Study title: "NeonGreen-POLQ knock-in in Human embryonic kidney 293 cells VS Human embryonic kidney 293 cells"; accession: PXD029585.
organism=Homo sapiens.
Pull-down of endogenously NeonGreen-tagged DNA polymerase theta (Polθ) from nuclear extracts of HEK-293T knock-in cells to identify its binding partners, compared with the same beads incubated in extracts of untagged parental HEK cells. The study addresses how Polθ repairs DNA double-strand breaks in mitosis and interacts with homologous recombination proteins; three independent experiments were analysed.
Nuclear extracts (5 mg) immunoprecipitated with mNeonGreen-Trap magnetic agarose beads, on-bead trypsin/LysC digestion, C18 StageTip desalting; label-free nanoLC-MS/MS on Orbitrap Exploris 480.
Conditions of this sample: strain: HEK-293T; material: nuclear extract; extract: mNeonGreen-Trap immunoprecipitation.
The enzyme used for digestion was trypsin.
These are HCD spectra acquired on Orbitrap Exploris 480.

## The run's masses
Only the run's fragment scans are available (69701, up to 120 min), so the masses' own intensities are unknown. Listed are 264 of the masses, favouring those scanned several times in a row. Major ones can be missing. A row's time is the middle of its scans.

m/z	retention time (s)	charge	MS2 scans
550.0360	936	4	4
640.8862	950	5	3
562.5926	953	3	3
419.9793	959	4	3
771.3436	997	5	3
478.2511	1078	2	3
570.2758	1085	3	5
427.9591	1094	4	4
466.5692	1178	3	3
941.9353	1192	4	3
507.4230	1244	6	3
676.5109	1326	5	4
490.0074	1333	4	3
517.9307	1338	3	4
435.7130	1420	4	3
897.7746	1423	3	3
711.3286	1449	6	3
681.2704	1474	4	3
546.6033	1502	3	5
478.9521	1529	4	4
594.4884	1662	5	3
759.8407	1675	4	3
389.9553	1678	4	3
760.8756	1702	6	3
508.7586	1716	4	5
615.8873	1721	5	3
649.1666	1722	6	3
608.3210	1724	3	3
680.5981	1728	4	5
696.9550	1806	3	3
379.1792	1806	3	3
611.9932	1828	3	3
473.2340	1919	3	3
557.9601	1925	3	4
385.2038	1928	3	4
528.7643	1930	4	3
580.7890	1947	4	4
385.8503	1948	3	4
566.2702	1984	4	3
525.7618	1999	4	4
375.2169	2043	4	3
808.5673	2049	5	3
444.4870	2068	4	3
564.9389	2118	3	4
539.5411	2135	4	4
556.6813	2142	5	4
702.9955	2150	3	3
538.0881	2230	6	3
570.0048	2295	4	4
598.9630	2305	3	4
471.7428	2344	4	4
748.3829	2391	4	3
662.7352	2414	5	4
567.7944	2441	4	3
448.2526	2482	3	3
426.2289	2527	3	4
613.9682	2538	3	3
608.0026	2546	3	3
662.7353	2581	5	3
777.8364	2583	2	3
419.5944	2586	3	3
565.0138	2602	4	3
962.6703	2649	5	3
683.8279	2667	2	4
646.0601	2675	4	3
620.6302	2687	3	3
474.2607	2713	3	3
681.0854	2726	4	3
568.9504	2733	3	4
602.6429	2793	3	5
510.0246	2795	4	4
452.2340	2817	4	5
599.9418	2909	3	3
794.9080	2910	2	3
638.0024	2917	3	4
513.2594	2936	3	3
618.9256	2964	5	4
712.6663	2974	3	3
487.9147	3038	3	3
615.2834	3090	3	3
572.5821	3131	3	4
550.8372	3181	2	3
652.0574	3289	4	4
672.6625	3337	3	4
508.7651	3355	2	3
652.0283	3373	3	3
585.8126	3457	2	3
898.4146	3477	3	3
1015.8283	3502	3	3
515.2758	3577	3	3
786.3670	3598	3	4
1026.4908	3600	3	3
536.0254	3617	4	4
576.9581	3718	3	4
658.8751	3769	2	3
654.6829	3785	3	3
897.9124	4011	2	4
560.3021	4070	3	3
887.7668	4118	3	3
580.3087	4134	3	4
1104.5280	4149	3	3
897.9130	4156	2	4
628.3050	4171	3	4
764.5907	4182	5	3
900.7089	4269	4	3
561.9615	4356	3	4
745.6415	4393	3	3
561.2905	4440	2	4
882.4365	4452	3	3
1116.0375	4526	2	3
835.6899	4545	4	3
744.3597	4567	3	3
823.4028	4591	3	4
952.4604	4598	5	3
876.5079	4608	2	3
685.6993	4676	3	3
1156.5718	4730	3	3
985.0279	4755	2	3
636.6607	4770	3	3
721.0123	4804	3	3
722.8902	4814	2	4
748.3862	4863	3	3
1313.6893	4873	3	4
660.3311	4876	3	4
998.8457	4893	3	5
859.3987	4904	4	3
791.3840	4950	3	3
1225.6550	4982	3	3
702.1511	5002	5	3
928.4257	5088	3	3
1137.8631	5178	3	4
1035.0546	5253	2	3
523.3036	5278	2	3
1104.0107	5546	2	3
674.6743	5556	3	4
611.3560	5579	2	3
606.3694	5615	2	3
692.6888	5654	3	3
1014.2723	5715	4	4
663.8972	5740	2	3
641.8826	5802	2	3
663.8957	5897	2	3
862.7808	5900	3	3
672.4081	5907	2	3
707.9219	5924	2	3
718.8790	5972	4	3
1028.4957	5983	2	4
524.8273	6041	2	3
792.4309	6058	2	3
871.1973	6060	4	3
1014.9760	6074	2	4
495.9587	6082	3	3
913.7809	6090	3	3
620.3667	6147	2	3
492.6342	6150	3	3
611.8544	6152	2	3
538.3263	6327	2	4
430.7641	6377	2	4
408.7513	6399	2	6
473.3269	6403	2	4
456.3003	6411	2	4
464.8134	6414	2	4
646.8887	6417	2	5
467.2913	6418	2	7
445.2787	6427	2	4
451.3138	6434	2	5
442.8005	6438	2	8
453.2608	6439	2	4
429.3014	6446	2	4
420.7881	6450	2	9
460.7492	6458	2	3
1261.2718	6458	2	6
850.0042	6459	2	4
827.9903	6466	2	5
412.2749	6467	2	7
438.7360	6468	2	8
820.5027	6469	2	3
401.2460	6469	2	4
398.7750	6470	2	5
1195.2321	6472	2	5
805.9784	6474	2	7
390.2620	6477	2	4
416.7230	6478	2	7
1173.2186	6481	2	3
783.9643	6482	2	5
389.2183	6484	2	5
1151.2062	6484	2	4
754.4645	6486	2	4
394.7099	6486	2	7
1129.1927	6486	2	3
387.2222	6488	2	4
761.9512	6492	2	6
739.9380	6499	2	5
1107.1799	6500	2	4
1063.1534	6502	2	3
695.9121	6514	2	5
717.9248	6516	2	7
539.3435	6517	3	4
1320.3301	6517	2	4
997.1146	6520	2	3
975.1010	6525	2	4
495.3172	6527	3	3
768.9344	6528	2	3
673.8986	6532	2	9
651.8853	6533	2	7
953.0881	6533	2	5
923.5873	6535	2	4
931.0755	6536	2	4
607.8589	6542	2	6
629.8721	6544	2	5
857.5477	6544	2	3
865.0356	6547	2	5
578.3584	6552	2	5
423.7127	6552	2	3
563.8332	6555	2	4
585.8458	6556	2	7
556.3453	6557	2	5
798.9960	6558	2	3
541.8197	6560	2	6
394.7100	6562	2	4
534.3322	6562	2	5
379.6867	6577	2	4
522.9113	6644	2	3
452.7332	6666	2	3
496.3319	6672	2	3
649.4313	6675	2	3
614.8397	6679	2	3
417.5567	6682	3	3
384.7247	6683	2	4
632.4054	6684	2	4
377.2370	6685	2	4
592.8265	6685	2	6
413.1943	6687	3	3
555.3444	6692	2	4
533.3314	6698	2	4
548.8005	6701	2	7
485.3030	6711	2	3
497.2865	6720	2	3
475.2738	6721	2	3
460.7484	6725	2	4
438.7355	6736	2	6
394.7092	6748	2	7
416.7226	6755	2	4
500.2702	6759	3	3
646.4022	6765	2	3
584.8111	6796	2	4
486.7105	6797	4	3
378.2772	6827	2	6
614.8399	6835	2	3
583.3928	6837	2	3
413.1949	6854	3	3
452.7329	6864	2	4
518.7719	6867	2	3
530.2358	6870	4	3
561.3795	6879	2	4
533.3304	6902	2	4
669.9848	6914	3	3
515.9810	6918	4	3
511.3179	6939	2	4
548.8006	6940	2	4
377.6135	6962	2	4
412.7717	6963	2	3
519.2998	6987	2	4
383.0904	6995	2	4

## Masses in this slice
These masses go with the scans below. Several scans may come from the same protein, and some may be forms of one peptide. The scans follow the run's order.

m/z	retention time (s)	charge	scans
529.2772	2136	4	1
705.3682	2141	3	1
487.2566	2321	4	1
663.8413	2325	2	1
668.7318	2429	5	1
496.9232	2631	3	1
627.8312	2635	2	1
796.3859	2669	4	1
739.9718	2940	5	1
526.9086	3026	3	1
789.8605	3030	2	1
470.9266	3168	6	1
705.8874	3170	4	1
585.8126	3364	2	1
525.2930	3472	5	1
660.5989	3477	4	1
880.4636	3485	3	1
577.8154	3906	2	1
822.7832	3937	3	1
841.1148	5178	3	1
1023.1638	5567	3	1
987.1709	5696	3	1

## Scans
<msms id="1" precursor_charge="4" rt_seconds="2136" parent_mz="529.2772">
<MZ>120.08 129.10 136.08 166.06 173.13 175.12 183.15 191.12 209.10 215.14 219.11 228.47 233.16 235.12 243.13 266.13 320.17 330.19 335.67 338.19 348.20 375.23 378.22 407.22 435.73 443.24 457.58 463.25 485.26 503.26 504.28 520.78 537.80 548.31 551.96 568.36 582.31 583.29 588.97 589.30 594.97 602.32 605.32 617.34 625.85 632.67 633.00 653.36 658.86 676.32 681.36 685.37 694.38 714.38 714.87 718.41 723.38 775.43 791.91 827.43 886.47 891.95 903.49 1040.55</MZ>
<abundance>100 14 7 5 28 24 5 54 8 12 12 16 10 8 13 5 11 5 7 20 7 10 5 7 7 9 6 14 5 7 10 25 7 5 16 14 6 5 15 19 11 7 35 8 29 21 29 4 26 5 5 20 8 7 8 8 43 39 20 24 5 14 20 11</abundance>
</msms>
Matched peaks: 175.12 y(1) +R | 537.80 y(8)++ | 602.32 y(9)++ +E | 658.86 y(10)++ +L | 723.38 y(11)++ +E | 791.91 y(12)++ +H | 827.43 y(13)++ +A | 551.96 y(13)+++ | 891.95 y(14)++ +E | 594.97 y(14)+++ | 632.67 y(15)+++ +L | 219.11 b(2) +AF | 714.38 y(11)-H2O++ | 714.87 y(11)-NH3++ | 191.12 a(2) | 209.10 internal AH | 215.14 internal LE-CO | 243.13 internal LE | 266.13 internal QH | 120.08 F immonium | 633.00 y(15)+++ M+1
Matches:
1. AFLEAHELEQHRVIHER (secure)
Apparently also in the isolation window: SLHPIHQGITELSR, 3+, precursor 529.96. Ions: 375.23 y(3) | 504.28 y(4) | 605.32 y(5) | 718.41 y(6) | 775.43 y(7) | 903.49 y(8) | 1040.55 y(9)

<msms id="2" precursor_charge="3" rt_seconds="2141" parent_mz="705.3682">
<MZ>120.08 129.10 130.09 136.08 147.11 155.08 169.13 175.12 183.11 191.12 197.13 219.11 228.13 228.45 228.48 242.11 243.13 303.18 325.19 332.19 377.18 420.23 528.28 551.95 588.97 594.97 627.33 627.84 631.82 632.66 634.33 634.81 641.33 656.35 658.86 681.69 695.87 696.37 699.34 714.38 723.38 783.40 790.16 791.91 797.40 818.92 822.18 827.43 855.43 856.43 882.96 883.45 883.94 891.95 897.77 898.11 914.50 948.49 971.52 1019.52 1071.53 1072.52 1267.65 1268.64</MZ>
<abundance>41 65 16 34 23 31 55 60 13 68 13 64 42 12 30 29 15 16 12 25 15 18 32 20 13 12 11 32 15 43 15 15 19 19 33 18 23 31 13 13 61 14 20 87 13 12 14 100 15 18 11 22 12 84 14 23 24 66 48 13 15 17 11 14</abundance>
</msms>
The same neutral mass as scan 1, at another charge and at about the same time. Recurring here: scan 1's y(1), y(10)++, y(11)++, y(12)++, y(13)++, y(14)++, y(14)+++ and y(15)+++.
Matched peaks: 175.12 y(1) +R | 658.86 y(10)++ | 723.38 y(11)++ +E | 791.91 y(12)++ +H | 827.43 y(13)++ +A | 891.95 y(14)++ +E | 594.97 y(14)+++ | 948.49 y(15)++ +L | 632.66 y(15)+++ | 681.69 y(16)+++ +F | 219.11 b(2) +AF | 332.19 b(3) +L | 714.38 y(11)-H2O++ | 783.40 y(12)-NH3++ | 818.92 y(13)-NH3++ | 191.12 a(2) | 243.13 internal LE | 120.08 F immonium
Matches:
1. AFLEAHELEQHRVIHER (probable)

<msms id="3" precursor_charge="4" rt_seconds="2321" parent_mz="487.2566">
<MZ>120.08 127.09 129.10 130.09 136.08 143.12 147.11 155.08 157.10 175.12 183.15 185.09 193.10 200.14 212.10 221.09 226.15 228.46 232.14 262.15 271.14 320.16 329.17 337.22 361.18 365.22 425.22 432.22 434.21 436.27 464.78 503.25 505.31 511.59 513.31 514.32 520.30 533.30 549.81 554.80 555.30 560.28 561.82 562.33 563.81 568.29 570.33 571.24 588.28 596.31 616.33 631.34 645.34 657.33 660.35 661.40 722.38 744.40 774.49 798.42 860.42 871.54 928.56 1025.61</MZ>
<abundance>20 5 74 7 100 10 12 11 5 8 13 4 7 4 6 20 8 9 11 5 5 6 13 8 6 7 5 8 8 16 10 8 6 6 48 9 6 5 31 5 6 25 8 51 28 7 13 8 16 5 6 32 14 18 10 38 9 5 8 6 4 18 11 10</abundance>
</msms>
Matched peaks: 175.12 y(1) +R | 232.14 y(2) +G | 361.18 y(3) +E | 432.22 y(4) +A | 503.25 y(5) +A | 560.28 y(6) +G | 657.33 y(7) +P | 329.17 y(7)++ | 185.09 b(2) +SP | 520.30 b(9)++ | 563.81 b(10)++ +S | 645.34 b(11)++ +Y | 722.38 b(13)++ +PG | 320.16 y(7)-H2O++ | 554.80 b(10)-H2O++ | 555.30 b(10)-NH3++ | 157.10 a(2) | 120.08 F immonium | 136.08 Y immonium
Matches:
1. SPRLPFR[+14.0157]GNSYPGAAEGR (uncertain)
2. SPR[+14.0157]LPFRGNSYPGAAEGR (uncertain)
Positional isomers that this scan does not fully resolve.

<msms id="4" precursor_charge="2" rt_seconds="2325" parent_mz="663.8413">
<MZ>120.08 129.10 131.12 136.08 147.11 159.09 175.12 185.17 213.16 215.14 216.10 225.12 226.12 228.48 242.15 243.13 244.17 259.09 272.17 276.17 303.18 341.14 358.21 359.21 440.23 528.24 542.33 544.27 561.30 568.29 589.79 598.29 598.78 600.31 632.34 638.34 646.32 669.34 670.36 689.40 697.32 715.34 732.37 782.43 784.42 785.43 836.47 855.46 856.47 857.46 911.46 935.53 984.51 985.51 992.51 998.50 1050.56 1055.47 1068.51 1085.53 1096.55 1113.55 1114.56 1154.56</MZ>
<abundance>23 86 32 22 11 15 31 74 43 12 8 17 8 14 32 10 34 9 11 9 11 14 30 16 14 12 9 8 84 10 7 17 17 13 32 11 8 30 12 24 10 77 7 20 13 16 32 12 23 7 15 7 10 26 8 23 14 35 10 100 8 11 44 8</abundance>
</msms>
Matched peaks: 175.12 y(1) +R | 303.18 y(2) +Q | 440.23 y(3) +H | 568.29 y(4) +Q | 669.34 y(5) +T | 782.43 y(6) +L | 911.46 y(7) +E | 998.50 y(8) +S | 1085.53 y(9) +S | 242.15 b(2) +IQ | 1068.51 y(9)-NH3 | 598.29 y(10)-H2O++ | 598.78 y(10)-NH3++ | 225.12 b(2)-NH3
Matches:
1. IQSSELTQHQR (secure)

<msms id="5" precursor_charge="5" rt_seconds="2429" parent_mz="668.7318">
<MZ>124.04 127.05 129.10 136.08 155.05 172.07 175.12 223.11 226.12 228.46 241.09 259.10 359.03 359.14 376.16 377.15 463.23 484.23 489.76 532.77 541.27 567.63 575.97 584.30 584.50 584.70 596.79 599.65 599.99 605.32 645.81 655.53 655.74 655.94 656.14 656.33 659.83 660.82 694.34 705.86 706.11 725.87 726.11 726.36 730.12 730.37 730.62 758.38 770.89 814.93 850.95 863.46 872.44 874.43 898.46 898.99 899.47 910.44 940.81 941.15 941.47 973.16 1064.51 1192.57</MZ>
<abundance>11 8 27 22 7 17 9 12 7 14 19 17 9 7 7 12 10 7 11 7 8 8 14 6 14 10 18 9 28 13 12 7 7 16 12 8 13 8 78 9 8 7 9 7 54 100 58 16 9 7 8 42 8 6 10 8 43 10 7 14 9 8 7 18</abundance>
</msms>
Matched peaks: 175.12 y(1) +R | 1064.51 y(9) | 532.77 y(9)++ | 645.81 y(11)++ +PE | 694.34 y(12)++ +P | 463.23 y(12)+++ | 758.38 y(13)++ +K | 814.93 y(14)++ +L | 863.46 y(15)++ +P | 575.97 y(15)+++ | 940.81 y(27)+++ | 973.16 y(28)+++ +P | 172.07 b(2) +GN | 259.10 b(3) +S | 155.05 b(2)-NH3 | 241.09 b(3)-H2O | 226.12 internal PGA | 136.08 Y immonium | 941.15 y(27)+++ M+1
Matches:
1. GNSYPGAAEGRAEAPGQPLKPPEGQEGFSQRR via the M+1 peak (probable)

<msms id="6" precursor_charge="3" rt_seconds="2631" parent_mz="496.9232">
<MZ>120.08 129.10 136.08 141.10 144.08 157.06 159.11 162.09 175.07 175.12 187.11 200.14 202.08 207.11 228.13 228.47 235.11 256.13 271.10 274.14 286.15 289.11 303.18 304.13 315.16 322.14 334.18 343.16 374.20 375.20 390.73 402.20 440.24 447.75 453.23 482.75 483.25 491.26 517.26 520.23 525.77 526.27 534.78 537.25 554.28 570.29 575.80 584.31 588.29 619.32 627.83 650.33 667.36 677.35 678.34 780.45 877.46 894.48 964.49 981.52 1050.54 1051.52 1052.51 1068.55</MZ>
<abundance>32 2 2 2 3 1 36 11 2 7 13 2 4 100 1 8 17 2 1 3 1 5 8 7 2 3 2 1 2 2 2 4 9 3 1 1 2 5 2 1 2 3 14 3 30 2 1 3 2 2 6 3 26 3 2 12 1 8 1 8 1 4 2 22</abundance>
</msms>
Matched peaks: 175.12 y(1) +R | 303.18 y(2) +Q | 440.24 y(3) +H | 554.28 y(4) +N | 667.36 y(5) +I | 334.18 y(5)++ | 780.45 y(6) +L | 390.73 y(6)++ | 894.48 y(7) +N | 447.75 y(7)++ | 981.52 y(8) +S | 491.26 y(8)++ | 1068.55 y(9) +S | 534.78 y(9)++ | 584.31 y(10)++ +V | 627.83 y(11)++ +S | 235.11 b(2) +SF | 322.14 b(3) +S | 286.15 y(2)-NH3 | 537.25 y(4)-NH3 | 650.33 y(5)-NH3 | 877.46 y(7)-NH3 | 964.49 y(8)-NH3 | 482.75 y(8)-NH3++ | 1050.54 y(9)-H2O | 1051.52 y(9)-NH3 | 525.77 y(9)-H2O++ | 526.27 y(9)-NH3++ | 575.80 y(10)-NH3++ | 619.32 y(11)-NH3++ | 304.13 b(3)-H2O | 207.11 a(2) | 157.06 internal SS-H2O | 159.11 internal SV-CO | 175.07 internal SS | 187.11 internal SV | 200.14 internal NL-CO | 202.08 internal SN | 228.13 internal NL | 256.13 internal SVS-H2O | 271.10 internal SSN-H2O | 274.14 internal SVS | 289.11 internal SSN | 315.16 internal SNL | 402.20 internal SSNL | 120.08 F immonium
Matches:
1. SFSVSSNLINHQR (secure)

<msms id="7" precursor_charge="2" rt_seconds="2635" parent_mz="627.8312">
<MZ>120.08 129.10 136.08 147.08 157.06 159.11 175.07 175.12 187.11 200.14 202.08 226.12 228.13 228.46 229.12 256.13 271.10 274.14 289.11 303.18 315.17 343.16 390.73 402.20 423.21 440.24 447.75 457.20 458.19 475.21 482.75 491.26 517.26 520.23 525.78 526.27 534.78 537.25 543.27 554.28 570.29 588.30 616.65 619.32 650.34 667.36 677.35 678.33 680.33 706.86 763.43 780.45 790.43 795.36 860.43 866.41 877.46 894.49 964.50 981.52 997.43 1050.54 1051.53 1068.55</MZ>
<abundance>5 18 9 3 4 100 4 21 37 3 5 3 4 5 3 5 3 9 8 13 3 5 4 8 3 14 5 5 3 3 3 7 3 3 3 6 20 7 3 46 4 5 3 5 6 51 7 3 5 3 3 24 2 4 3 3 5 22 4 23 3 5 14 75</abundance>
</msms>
Against scan 6, this peptide measures about 234.10 Da lighter. Shared peaks include that scan's y(6), y(6)++, y(7), y(7)++, y(8), y(8)++, y(9) and y(9)++.
Matched peaks: 175.12 y(1) +R | 303.18 y(2) +Q | 440.24 y(3) +H | 554.28 y(4) +N | 667.36 y(5) +I | 780.45 y(6) +L | 390.73 y(6)++ | 894.49 y(7) +N | 447.75 y(7)++ | 981.52 y(8) +S | 491.26 y(8)++ | 1068.55 y(9) +S | 534.78 y(9)++ | 187.11 b(2) +SV | 274.14 b(3) +S | 475.21 b(5) +SN | 588.30 b(6) +L | 423.21 y(3)-NH3 | 537.25 y(4)-NH3 | 650.34 y(5)-NH3 | 763.43 y(6)-NH3 | 877.46 y(7)-NH3 | 964.50 y(8)-NH3 | 482.75 y(8)-NH3++ | 1050.54 y(9)-H2O | 1051.53 y(9)-NH3 | 525.78 y(9)-H2O++ | 526.27 y(9)-NH3++ | 256.13 b(3)-H2O | 343.16 b(4)-H2O | 457.20 b(5)-H2O | 458.19 b(5)-NH3 | 570.29 b(6)-H2O | 159.11 a(2) | 619.32 p-NH3++ | 147.08 internal SS-CO | 157.06 internal SS-H2O | 175.07 internal SS | 200.14 internal NL-CO | 202.08 internal SN | 228.13 internal NL | 271.10 internal SSN-H2O | 289.11 internal SSN | 315.17 internal SNL | 402.20 internal SSNL
Matches:
1. SVSSNLINHQR (secure)

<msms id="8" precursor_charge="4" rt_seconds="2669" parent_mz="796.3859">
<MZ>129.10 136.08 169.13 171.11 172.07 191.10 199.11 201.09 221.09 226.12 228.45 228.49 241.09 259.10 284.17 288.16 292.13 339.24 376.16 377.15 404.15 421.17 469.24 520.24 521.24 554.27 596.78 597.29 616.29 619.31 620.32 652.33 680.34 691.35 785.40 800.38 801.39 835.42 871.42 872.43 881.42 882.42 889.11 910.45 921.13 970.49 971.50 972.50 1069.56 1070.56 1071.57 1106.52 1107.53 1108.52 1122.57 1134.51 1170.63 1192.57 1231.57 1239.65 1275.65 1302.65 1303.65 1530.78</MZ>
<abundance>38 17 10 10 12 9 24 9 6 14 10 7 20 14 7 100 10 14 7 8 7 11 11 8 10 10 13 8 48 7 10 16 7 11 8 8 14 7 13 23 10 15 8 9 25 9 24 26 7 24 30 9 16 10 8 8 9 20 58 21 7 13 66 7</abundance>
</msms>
Matched peaks: 1134.51 y(10) | 1231.57 y(11) +P | 616.29 y(11)++ | 680.34 y(12)++ +K | 785.40 y(14)++ +PL | 921.13 y(27)+++ | 172.07 b(2) +GN | 259.10 b(3) +S | 241.09 b(3)-H2O | 404.15 b(4)-H2O | 226.12 internal PGA | 292.13 internal GFS | 339.24 internal PLK | 421.17 internal EGFS | 136.08 Y immonium
Matches:
1. GNSYPGAAEGRAEAPGQPLKPPEGQEGFSQR (uncertain)
Apparently also in the isolation window: GGKPEPPAM[+15.9949]PQPVPTA, 2+, precursor 795.40. Ions: 191.10 y(2) | 288.16 y(3) | 469.24 b(5) | 881.42 b(9) | 1302.65 b(13)

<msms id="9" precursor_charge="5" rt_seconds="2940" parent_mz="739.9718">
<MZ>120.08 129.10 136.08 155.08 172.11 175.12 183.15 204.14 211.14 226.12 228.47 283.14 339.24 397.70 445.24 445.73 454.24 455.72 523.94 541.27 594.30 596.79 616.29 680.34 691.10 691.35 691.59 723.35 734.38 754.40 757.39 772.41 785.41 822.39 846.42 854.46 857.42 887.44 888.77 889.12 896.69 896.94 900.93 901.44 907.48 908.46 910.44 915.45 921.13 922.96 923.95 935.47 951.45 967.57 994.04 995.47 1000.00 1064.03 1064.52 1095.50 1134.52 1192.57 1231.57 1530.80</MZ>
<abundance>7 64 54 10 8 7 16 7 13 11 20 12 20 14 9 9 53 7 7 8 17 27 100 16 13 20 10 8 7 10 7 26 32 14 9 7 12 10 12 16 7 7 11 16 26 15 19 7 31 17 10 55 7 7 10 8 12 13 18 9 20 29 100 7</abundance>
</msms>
Matched peaks: 175.12 y(1) +R | 594.30 y(5) | 723.35 y(6) +E | 1134.52 y(10) | 1231.57 y(11) +P | 616.29 y(11)++ | 680.34 y(12)++ +K | 785.41 y(14)++ +PL | 523.94 y(14)+++ | 888.77 y(26)+++ | 921.13 y(27)+++ +P | 211.14 b(2) +LP | 772.41 b(7) | 935.47 b(8) +Y | 887.44 b(17)++ | 922.96 b(18)++ +A | 1000.00 b(20)++ +PG | 754.40 b(7)-H2O | 183.15 a(2) | 907.48 a(8) | 155.08 internal PG | 226.12 internal QP | 283.14 internal PGQ | 339.24 internal PLK | 120.08 F immonium | 136.08 Y immonium
Matches:
1. LPFRGNSYPGAAEGRAEAPGQPLKPPEGQEGFSQR (probable)

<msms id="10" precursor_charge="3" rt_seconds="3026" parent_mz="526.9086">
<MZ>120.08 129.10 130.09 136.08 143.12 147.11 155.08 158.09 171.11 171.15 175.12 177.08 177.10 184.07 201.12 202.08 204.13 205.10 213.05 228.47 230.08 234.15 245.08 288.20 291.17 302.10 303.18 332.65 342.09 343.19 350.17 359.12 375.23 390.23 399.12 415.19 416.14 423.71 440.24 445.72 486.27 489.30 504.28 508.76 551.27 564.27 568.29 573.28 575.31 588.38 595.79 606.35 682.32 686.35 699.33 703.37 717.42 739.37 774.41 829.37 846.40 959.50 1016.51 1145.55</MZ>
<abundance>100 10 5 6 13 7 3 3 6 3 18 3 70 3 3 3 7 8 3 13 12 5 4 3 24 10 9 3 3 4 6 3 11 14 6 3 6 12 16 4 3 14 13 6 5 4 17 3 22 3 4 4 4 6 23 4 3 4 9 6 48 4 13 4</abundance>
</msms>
Matched peaks: 175.12 y(1) +R | 303.18 y(2) +Q | 440.24 y(3) +H | 568.29 y(4) +Q | 699.33 y(5) +M | 350.17 y(5)++ | 846.40 y(6) +F | 423.71 y(6)++ | 1016.51 y(8) +GI | 508.76 y(8)++ | 1145.55 y(9) +E | 573.28 y(9)++ | 205.10 b(2) +GF | 158.09 y(1)-NH3 | 551.27 y(4)-NH3 | 415.19 y(6)-NH3++ | 564.27 y(9)-H2O++ | 177.10 a(2) | 143.12 internal GI-CO | 171.11 internal GI | 202.08 internal ND-CO | 230.08 internal ND | 245.08 internal DE | 302.10 internal DEG | 359.12 internal NDE | 416.14 internal NDEG | 120.08 F immonium
Matches:
1. GFNDEGIFMQHQR (secure)

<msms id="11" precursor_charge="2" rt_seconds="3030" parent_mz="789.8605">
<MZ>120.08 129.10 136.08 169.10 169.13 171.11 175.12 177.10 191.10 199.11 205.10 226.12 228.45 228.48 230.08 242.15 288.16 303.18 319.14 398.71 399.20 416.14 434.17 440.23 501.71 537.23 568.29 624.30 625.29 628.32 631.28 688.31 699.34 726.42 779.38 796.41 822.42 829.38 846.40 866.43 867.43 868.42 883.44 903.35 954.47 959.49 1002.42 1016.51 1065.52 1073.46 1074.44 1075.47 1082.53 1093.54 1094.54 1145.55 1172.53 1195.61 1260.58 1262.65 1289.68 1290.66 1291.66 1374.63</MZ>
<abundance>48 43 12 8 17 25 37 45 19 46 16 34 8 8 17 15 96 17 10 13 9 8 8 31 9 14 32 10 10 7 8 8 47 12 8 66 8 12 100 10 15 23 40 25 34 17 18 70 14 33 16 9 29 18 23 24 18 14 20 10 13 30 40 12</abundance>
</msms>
The same neutral mass as scan 10, at another charge and at about the same time. Recurring here: scan 10's y(1), y(2), y(3), y(4), y(5), y(6), y(8) and y(9).
Matched peaks: 175.12 y(1) +R | 303.18 y(2) +Q | 440.23 y(3) +H | 568.29 y(4) +Q | 699.34 y(5) +M | 846.40 y(6) +F | 959.49 y(7) +I | 1016.51 y(8) +G | 1145.55 y(9) +E | 1260.58 y(10) +D | 1374.63 y(11) +N | 205.10 b(2) +GF | 319.14 b(3) +N | 434.17 b(4) +D | 829.38 y(6)-NH3 | 177.10 a(2) | 416.14 internal NDEG | 120.08 F immonium
Matches:
1. GFNDEGIFMQHQR (secure)

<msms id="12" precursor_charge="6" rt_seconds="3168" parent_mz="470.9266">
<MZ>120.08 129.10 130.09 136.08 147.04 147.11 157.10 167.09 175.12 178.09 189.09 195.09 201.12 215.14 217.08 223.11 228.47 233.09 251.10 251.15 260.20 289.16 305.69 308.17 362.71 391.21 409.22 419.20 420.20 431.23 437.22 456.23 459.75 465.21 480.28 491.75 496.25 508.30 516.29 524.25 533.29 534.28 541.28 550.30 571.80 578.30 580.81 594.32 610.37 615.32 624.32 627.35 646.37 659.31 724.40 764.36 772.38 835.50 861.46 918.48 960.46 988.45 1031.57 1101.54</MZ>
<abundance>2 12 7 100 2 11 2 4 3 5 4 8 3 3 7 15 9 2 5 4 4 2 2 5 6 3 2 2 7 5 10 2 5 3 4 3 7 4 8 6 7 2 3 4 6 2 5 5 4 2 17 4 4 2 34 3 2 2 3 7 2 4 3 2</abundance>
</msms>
Matched peaks: 175.12 y(1) +R | 610.37 y(5) | 305.69 y(5)++ | 835.50 y(7) +PK | 251.15 b(2) +IH | 550.30 b(5) +IGE | 615.32 b(17)+++ | 308.17 internal HIG | 437.22 internal HIGE | 136.08 Y immonium
Matches:
1. IHIGENPYKNADGLIAHAAPKPPQLR (uncertain)
Apparently also in the isolation window: YSELGHPFGYLK, 3+, precursor 470.91. Ions: 147.11 y(1) | 251.10 b(2) | 260.20 y(2) | 480.28 y(4) | 627.35 y(5) | 724.40 y(6) | 861.46 y(7) | 918.48 y(8) | 988.45 b(9) | 1031.57 y(9)

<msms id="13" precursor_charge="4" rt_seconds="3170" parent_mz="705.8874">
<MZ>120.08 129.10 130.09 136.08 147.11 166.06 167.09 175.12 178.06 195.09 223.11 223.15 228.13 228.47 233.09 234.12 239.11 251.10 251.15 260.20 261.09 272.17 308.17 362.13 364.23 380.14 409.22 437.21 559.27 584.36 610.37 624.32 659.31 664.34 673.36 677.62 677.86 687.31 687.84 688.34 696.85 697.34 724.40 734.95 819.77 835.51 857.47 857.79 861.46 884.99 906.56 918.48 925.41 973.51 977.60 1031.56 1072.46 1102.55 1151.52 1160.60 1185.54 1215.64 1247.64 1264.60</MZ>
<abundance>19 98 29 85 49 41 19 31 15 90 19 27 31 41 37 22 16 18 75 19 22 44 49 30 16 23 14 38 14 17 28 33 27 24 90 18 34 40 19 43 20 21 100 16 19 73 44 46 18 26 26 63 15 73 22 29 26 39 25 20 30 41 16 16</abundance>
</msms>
Matched peaks: 175.12 y(1) +R | 610.37 y(5) | 835.51 y(7) +PK | 906.56 y(8) +A | 977.60 y(9) +A | 734.95 y(14)++ | 884.99 y(17)++ +NAD | 819.77 y(23)+++ | 857.47 y(24)+++ +I | 251.15 b(2) +IH | 364.23 b(3) +I | 664.34 b(6) +GEN | 223.15 a(2) | 308.17 internal HIG | 437.21 internal HIGE | 136.08 Y immonium
Matches:
1. IHIGENPYKNADGLIAHAAPKPPQLR (probable)
Apparently also in the isolation window: YSELGHPFGYLK, 2+, precursor 705.86. Ions: 147.11 y(1) | 251.10 b(2) | 260.20 y(2) | 380.14 b(3) | 687.31 b(6) | 724.40 y(6) | 918.48 y(8) | 1151.52 b(10) | 1160.60 y(10) | 1247.64 y(11) | 1264.60 b(11)

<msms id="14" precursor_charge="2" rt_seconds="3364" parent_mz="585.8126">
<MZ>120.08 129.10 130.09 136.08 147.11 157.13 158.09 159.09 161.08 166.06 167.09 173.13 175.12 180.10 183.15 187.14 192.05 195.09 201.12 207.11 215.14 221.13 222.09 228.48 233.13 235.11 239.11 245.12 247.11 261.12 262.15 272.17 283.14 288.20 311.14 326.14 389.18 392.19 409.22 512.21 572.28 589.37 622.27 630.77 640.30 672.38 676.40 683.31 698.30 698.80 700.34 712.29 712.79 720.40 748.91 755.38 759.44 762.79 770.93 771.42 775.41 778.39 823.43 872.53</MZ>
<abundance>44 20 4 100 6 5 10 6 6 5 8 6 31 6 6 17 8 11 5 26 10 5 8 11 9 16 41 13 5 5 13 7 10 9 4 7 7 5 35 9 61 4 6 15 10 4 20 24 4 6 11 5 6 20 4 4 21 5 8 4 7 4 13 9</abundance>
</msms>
Matched peaks: 175.12 y(1) +R | 288.20 y(2) +I | 589.37 y(5) +STL | 676.40 y(6) +S | 823.43 y(7) +M[+15.9949] | 235.11 b(2) +SF | 158.09 y(1)-NH3 | 759.44 y(7)-CH4SO | 207.11 a(2) | 120.08 F immonium
Matches:
1. SFIM[+15.9949]SSTLIR (secure)

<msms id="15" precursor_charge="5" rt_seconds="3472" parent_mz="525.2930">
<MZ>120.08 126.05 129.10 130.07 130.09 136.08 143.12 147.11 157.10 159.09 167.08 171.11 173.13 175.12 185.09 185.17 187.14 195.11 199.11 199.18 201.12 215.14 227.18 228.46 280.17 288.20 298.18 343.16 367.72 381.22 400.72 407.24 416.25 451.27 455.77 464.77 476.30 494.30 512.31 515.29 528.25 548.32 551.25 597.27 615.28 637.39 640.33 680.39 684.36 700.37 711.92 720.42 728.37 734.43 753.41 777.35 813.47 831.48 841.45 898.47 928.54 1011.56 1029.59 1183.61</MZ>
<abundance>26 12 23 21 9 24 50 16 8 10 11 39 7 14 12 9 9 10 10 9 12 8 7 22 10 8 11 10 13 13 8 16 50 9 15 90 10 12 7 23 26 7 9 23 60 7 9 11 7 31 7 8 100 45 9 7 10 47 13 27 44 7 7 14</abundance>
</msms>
Matched peaks: 147.11 y(1) +K | 381.22 y(3) +PH | 637.39 y(6) +GAK | 734.43 y(7) +P | 367.72 y(7)++ | 831.48 y(8) +P | 416.25 y(8)++ | 928.54 y(9) +P | 464.77 y(9)++ | 1029.59 y(10) +T | 515.29 y(10)++ | 720.42 y(14)++ | 528.25 b(5) | 615.28 b(6) +S | 728.37 b(7) +L | 841.45 b(8) +L | 898.47 b(9) +G | 1011.56 b(10) +L | 1183.61 b(12) +GD | 684.36 b(14)++ +PS | 129.10 y(1)-H2O | 130.09 y(1)-NH3 | 711.92 y(14)-NH3++ | 597.27 b(6)-H2O | 700.37 a(7) | 143.12 internal LG-CO | 157.10 internal PS-CO | 167.08 internal PS-H2O | 171.11 internal LG | 173.13 internal SL-CO | 185.09 internal PS | 187.14 internal LT-CO | 195.11 internal PP | 199.11 internal TP | 199.18 internal LL-CO | 201.12 internal SL | 215.14 internal LT | 227.18 internal LL | 280.17 internal PSL-H2O | 298.18 internal PSL | 451.27 internal PPGAK | 512.31 internal PSLLT | 548.32 internal PPPGAK
Matches:
1. RAQGDSLLGLGDPSLLTPPPGAKPHK (secure)

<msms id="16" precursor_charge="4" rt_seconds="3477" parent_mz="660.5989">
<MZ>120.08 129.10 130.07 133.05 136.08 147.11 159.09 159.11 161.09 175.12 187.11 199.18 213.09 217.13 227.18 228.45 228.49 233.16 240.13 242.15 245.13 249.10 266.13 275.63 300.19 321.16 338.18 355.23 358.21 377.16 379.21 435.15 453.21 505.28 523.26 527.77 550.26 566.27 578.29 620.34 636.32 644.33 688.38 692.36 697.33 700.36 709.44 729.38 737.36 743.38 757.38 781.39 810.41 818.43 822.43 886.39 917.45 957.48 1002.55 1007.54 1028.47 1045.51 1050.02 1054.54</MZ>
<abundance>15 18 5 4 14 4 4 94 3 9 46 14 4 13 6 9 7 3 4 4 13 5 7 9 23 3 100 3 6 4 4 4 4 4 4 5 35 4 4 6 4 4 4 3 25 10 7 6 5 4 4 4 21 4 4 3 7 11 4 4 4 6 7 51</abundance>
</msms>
Matched peaks: 175.12 y(1) +R | 338.18 y(2) +Y | 453.21 y(3) +D | 550.26 y(4) +P | 275.63 y(4)++ | 697.33 y(5) +F | 810.41 y(6) +L | 957.48 y(7) +F | 1054.54 y(8) +P | 527.77 y(8)++ | 1050.02 y(17)++ | 818.43 y(20)+++ +LLQ | 187.11 b(2) +SV | 300.19 b(3) +L | 729.38 b(13)++ | 822.43 b(21)+++ | 321.16 y(2)-NH3 | 159.11 a(2) | 199.18 internal LL-CO | 213.09 internal PD | 217.13 internal PF-CO | 227.18 internal LL | 242.15 internal LQ | 245.13 internal PF | 266.13 internal QH | 355.23 internal LLQ | 358.21 internal PFL | 379.21 internal LQH | 505.28 internal PFLF | 120.08 F immonium | 136.08 Y immonium
Matches:
1. SVLLQHQLTHGNEKPFLFPDYR (secure)

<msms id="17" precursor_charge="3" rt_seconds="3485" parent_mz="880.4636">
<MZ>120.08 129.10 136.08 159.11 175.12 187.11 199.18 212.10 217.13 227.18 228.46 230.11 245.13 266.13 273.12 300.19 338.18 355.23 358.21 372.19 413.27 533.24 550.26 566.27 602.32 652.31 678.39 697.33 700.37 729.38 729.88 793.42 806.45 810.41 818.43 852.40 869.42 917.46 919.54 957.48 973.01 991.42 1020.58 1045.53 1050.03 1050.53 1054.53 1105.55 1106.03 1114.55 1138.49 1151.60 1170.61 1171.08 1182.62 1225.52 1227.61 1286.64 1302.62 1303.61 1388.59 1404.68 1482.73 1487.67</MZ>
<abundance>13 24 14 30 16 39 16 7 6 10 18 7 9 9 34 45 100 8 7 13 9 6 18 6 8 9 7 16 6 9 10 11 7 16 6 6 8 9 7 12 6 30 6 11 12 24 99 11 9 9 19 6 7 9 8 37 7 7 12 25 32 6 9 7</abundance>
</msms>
The same neutral mass as scan 16, at another charge and at about the same time. Recurring here: that scan's y(2), y(4), y(5), y(6), y(7), y(8), y(17)++ and y(20)+++.
Matched peaks: 175.12 y(1) +R | 338.18 y(2) +Y | 550.26 y(4) +PD | 697.33 y(5) +F | 810.41 y(6) +L | 957.48 y(7) +F | 1054.53 y(8) +P | 1182.62 y(9) +K | 1482.73 y(12) +GNE | 917.46 y(15)++ +LTH | 1050.03 y(17)++ +HQ | 1170.61 y(19)++ +LQ | 818.43 y(20)+++ +L | 187.11 b(2) +SV | 300.19 b(3) +L | 413.27 b(4) +L | 678.39 b(6) +QH | 806.45 b(7) +Q | 919.54 b(8) +L | 1020.58 b(9) +T | 729.38 b(13)++ | 793.42 b(14)++ +K | 1151.60 b(20)++ | 533.24 y(4)-NH3 | 852.40 y(14)-NH3++ | 1105.55 y(18)-NH3++ | 159.11 a(2) | 199.18 internal LL-CO | 217.13 internal PF-CO | 227.18 internal LL | 245.13 internal PF | 266.13 internal QH | 355.23 internal LLQ | 358.21 internal PFL | 372.19 internal NEK | 120.08 F immonium | 136.08 Y immonium | 729.88 b(13)++ M+1 | 1050.53 y(17)++ M+1
Matches:
1. SVLLQHQLTHGNEKPFLFPDYR (secure)

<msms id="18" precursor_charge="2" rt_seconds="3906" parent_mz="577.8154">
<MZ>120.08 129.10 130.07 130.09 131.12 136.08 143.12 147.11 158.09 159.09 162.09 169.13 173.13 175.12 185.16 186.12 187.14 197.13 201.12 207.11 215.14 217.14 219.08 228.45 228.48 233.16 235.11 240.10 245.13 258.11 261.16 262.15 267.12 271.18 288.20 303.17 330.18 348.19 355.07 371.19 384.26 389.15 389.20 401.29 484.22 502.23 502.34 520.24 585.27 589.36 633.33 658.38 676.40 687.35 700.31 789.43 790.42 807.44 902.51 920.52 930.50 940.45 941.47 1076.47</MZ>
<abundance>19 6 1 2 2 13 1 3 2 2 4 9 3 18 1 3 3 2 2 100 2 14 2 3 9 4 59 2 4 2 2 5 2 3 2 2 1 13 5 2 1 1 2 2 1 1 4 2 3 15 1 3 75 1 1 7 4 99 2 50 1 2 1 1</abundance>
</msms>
Compared with scan 14, this peptide measures about 15.99 Da lighter. The peaks in common include that scan's b(2), y(1), y(2), y(5) and y(6). Moved by the same mass: scan 14's y(7) to 807.44.
Matched peaks: 175.12 y(1) +R | 288.20 y(2) +I | 401.29 y(3) +L | 589.36 y(5) +ST | 676.40 y(6) +S | 807.44 y(7) +M | 920.52 y(8) +I | 235.11 b(2) +SF | 348.19 b(3) +I | 158.09 y(1)-NH3 | 271.18 y(2)-NH3 | 384.26 y(3)-NH3 | 658.38 y(6)-H2O | 789.43 y(7)-H2O | 790.42 y(7)-NH3 | 902.51 y(8)-H2O | 330.18 b(3)-H2O | 207.11 a(2) | 187.14 internal TL-CO | 197.13 internal TL-H2O | 215.14 internal TL | 217.14 internal IM-CO | 219.08 internal MS | 233.16 internal FI-CO | 245.13 internal IM | 261.16 internal FI | 389.20 internal SSTL | 120.08 F immonium
Matches:
1. SFIMSSTLIR (secure)

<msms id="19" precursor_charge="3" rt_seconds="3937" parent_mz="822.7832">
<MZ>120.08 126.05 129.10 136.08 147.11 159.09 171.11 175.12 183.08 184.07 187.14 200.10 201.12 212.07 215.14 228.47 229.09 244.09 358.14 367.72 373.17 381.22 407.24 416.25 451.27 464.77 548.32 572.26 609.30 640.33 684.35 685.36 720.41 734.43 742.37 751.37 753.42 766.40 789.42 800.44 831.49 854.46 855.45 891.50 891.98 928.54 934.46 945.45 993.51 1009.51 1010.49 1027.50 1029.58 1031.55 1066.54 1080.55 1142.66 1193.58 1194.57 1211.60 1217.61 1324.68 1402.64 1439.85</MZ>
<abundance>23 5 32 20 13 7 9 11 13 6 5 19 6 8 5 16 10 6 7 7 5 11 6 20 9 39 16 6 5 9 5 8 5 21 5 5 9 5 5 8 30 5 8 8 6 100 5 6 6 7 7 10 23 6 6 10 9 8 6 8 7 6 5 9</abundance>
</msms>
Against scan 15, the neutral mass is about 156.10 Da lighter. Shared peaks include scan 15's y(7), y(7)++, y(8), y(8)++, y(9), y(9)++, y(10) and y(14)++. Moved by the same mass: scan 15's b(7) to 572.26 (b(6) here), b(8) to 685.36 (b(7) here), b(9) to 742.37 (b(8) here), b(10) to 855.45 (b(9) here), b(12) to 1027.50 (b(11) here).
Matched peaks: 147.11 y(1) +K | 381.22 y(3) +PH | 734.43 y(7) | 367.72 y(7)++ | 831.49 y(8) +P | 416.25 y(8)++ | 928.54 y(9) +P | 464.77 y(9)++ | 1029.58 y(10) +T | 1142.66 y(11) +L | 1439.85 y(14) +PSL | 720.41 y(14)++ | 891.50 y(18)++ | 200.10 b(2) +AQ | 572.26 b(6) | 685.36 b(7) +L | 742.37 b(8) +G | 855.45 b(9) +L | 1027.50 b(11) +GD | 1211.60 b(13) +PS | 1324.68 b(14) +L | 129.10 y(1)-H2O | 183.08 b(2)-NH3 | 1009.51 b(11)-H2O | 1010.49 b(11)-NH3 | 1193.58 b(13)-H2O | 1194.57 b(13)-NH3 | 171.11 internal LG | 187.14 internal LT-CO | 201.12 internal SL | 215.14 internal LT | 373.17 internal GDSL | 451.27 internal PPGAK | 548.32 internal PPPGAK
Matches:
1. AQGDSLLGLGDPSLLTPPPGAKPHK (secure)

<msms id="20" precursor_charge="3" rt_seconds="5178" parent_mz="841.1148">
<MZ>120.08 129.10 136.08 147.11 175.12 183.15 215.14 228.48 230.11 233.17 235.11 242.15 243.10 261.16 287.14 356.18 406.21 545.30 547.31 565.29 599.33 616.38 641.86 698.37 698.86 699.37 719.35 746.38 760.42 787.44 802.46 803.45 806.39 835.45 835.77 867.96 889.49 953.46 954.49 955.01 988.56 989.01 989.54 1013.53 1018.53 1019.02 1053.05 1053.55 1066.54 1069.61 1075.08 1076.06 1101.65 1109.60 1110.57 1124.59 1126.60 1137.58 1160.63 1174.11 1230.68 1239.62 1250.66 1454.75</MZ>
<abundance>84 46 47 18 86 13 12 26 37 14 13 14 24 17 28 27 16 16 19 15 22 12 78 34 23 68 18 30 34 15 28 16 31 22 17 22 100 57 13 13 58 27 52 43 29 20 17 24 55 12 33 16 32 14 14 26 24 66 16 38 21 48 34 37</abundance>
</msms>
Matched peaks: 175.12 y(1) +R | 545.30 y(4) +QLE | 787.44 y(6) +LE | 1013.53 y(8) +PE | 1126.60 y(9) +L | 641.86 y(10)++ +R | 699.37 y(11)++ +D | 760.42 y(18)+++ | 243.10 b(2) +[+42.0106]-AE | 356.18 b(3) +I | 1124.59 b(9) | 1239.62 b(10) +D | 698.37 b(11)++ +R | 803.45 b(13)++ +LP | 867.96 b(14)++ +E | 989.01 b(16)++ +LE | 1053.05 b(17)++ +Q | 1109.60 b(18)++ +L | 1174.11 b(19)++ +E | 287.14 y(2)-NH3 | 889.49 y(14)-H2O++ | 954.49 y(15)-NH3++ | 1018.53 y(16)-NH3++ | 1075.08 y(17)-NH3++ | 746.38 b(12)-NH3++ | 835.45 p-NH3+++ | 242.15 internal IQ | 1053.55 b(17)++ M+1
Matches:
1. [+42.0106]-AEIIQERIEDRLPELEQLER (secure)

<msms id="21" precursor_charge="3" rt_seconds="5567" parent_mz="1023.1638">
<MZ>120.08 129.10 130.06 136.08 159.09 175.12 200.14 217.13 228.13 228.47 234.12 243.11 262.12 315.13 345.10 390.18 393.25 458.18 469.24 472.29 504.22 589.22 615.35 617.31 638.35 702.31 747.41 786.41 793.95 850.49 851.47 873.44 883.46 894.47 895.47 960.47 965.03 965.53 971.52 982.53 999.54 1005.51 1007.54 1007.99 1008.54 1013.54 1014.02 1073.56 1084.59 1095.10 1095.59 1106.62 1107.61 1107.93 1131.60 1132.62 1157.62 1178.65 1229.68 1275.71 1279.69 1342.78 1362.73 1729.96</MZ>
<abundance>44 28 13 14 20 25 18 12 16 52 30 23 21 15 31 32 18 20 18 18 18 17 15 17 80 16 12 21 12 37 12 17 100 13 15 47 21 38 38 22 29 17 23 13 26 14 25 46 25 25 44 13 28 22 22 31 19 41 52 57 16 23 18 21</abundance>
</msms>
Matched peaks: 175.12 y(1) +R | 472.29 y(4) +PSL | 786.41 y(7) +ANE | 883.46 y(8) +P | 982.53 y(9) +V | 1178.65 y(11) +PV | 1275.71 y(12) +P | 638.35 y(12)++ | 1362.73 y(13) +S | 228.13 y(4)-NH3++ | 873.44 y(16)-H2O++ | 315.13 internal ANE | 393.25 internal PPVV | 159.09 W immonium
Matches:
1. ACEASWQWGALTTWNSPPVVPANEPSLR (probable)

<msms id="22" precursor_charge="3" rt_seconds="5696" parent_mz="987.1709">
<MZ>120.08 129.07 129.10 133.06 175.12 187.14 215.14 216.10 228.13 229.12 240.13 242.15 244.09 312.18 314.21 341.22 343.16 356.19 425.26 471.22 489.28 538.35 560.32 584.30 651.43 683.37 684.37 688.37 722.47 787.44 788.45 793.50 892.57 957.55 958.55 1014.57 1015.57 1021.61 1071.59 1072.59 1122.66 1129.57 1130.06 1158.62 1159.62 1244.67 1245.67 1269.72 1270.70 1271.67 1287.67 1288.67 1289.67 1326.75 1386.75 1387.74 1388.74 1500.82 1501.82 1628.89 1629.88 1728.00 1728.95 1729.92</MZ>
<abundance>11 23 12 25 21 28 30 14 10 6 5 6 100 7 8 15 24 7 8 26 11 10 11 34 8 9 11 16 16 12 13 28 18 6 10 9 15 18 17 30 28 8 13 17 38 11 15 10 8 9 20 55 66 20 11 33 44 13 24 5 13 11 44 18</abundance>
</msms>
Matched peaks: 175.12 y(1) +R | 312.18 y(2) +H | 425.26 y(3) +L | 538.35 y(4) +L | 651.43 y(5) +L | 722.47 y(6) +A | 793.50 y(7) +A | 892.57 y(8) +V | 1021.61 y(9) +E | 1122.66 y(10) +T | 1326.75 y(12) +GF | 215.14 b(2) +TL | 314.21 b(3) +V | 187.14 a(2) | 242.15 internal VAA | 120.08 F immonium
Matches:
1. TLVEEKPYLCPECGAGFTEVAALLLHR (secure)

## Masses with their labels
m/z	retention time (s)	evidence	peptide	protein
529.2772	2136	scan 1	AFLEAHELEQHRVIHER	ZNF629
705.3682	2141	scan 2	AFLEAHELEQHRVIHER	ZNF629
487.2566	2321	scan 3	SPRLPFR[+14.0157]GNSYPGAAEGR (site uncertain)	ZNF629
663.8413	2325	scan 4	IQSSELTQHQR	ZNF629
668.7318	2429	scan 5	GNSYPGAAEGRAEAPGQPLKPPEGQEGFSQRR via the M+1 peak	ZNF629
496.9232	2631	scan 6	SFSVSSNLINHQR	ZNF629
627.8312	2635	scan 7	SVSSNLINHQR	ZNF629
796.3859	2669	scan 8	GNSYPGAAEGRAEAPGQPLKPPEGQEGFSQR (uncertain)	ZNF629, if the peptide is right
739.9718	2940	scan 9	LPFRGNSYPGAAEGRAEAPGQPLKPPEGQEGFSQR	ZNF629
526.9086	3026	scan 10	GFNDEGIFMQHQR	ZNF629
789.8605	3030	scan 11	GFNDEGIFMQHQR	ZNF629
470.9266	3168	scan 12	IHIGENPYKNADGLIAHAAPKPPQLR (uncertain)	ZNF629, if the peptide is right
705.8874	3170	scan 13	IHIGENPYKNADGLIAHAAPKPPQLR	ZNF629
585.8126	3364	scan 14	SFIM[+15.9949]SSTLIR	ZNF629
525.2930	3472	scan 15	RAQGDSLLGLGDPSLLTPPPGAKPHK	ZNF629
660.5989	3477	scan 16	SVLLQHQLTHGNEKPFLFPDYR	ZNF629
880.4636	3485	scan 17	SVLLQHQLTHGNEKPFLFPDYR	ZNF629
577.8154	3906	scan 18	SFIMSSTLIR	ZNF629
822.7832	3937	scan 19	AQGDSLLGLGDPSLLTPPPGAKPHK	ZNF629
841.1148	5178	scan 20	[+42.0106]-AEIIQERIEDRLPELEQLER	UTP6
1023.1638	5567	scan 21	ACEASWQWGALTTWNSPPVVPANEPSLR	ZNF629
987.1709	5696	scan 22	TLVEEKPYLCPECGAGFTEVAALLLHR	ZNF629

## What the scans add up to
- Scans 1, 2, 3, 4, 5, 6, 7, 9, 10, 11, 13, 14, 15, 16, 17, 18, 19, 21 and 22: 15 peptides of Zinc finger protein 629 (ZNF629, Q9UEG4). These scans cover residues 109-136, 328-338, 410-422, 438-447, 522-538, 545-570, 577-654, 675-696 and 835-861 of its 869 residues. Scans 8 and 12 may belong here too.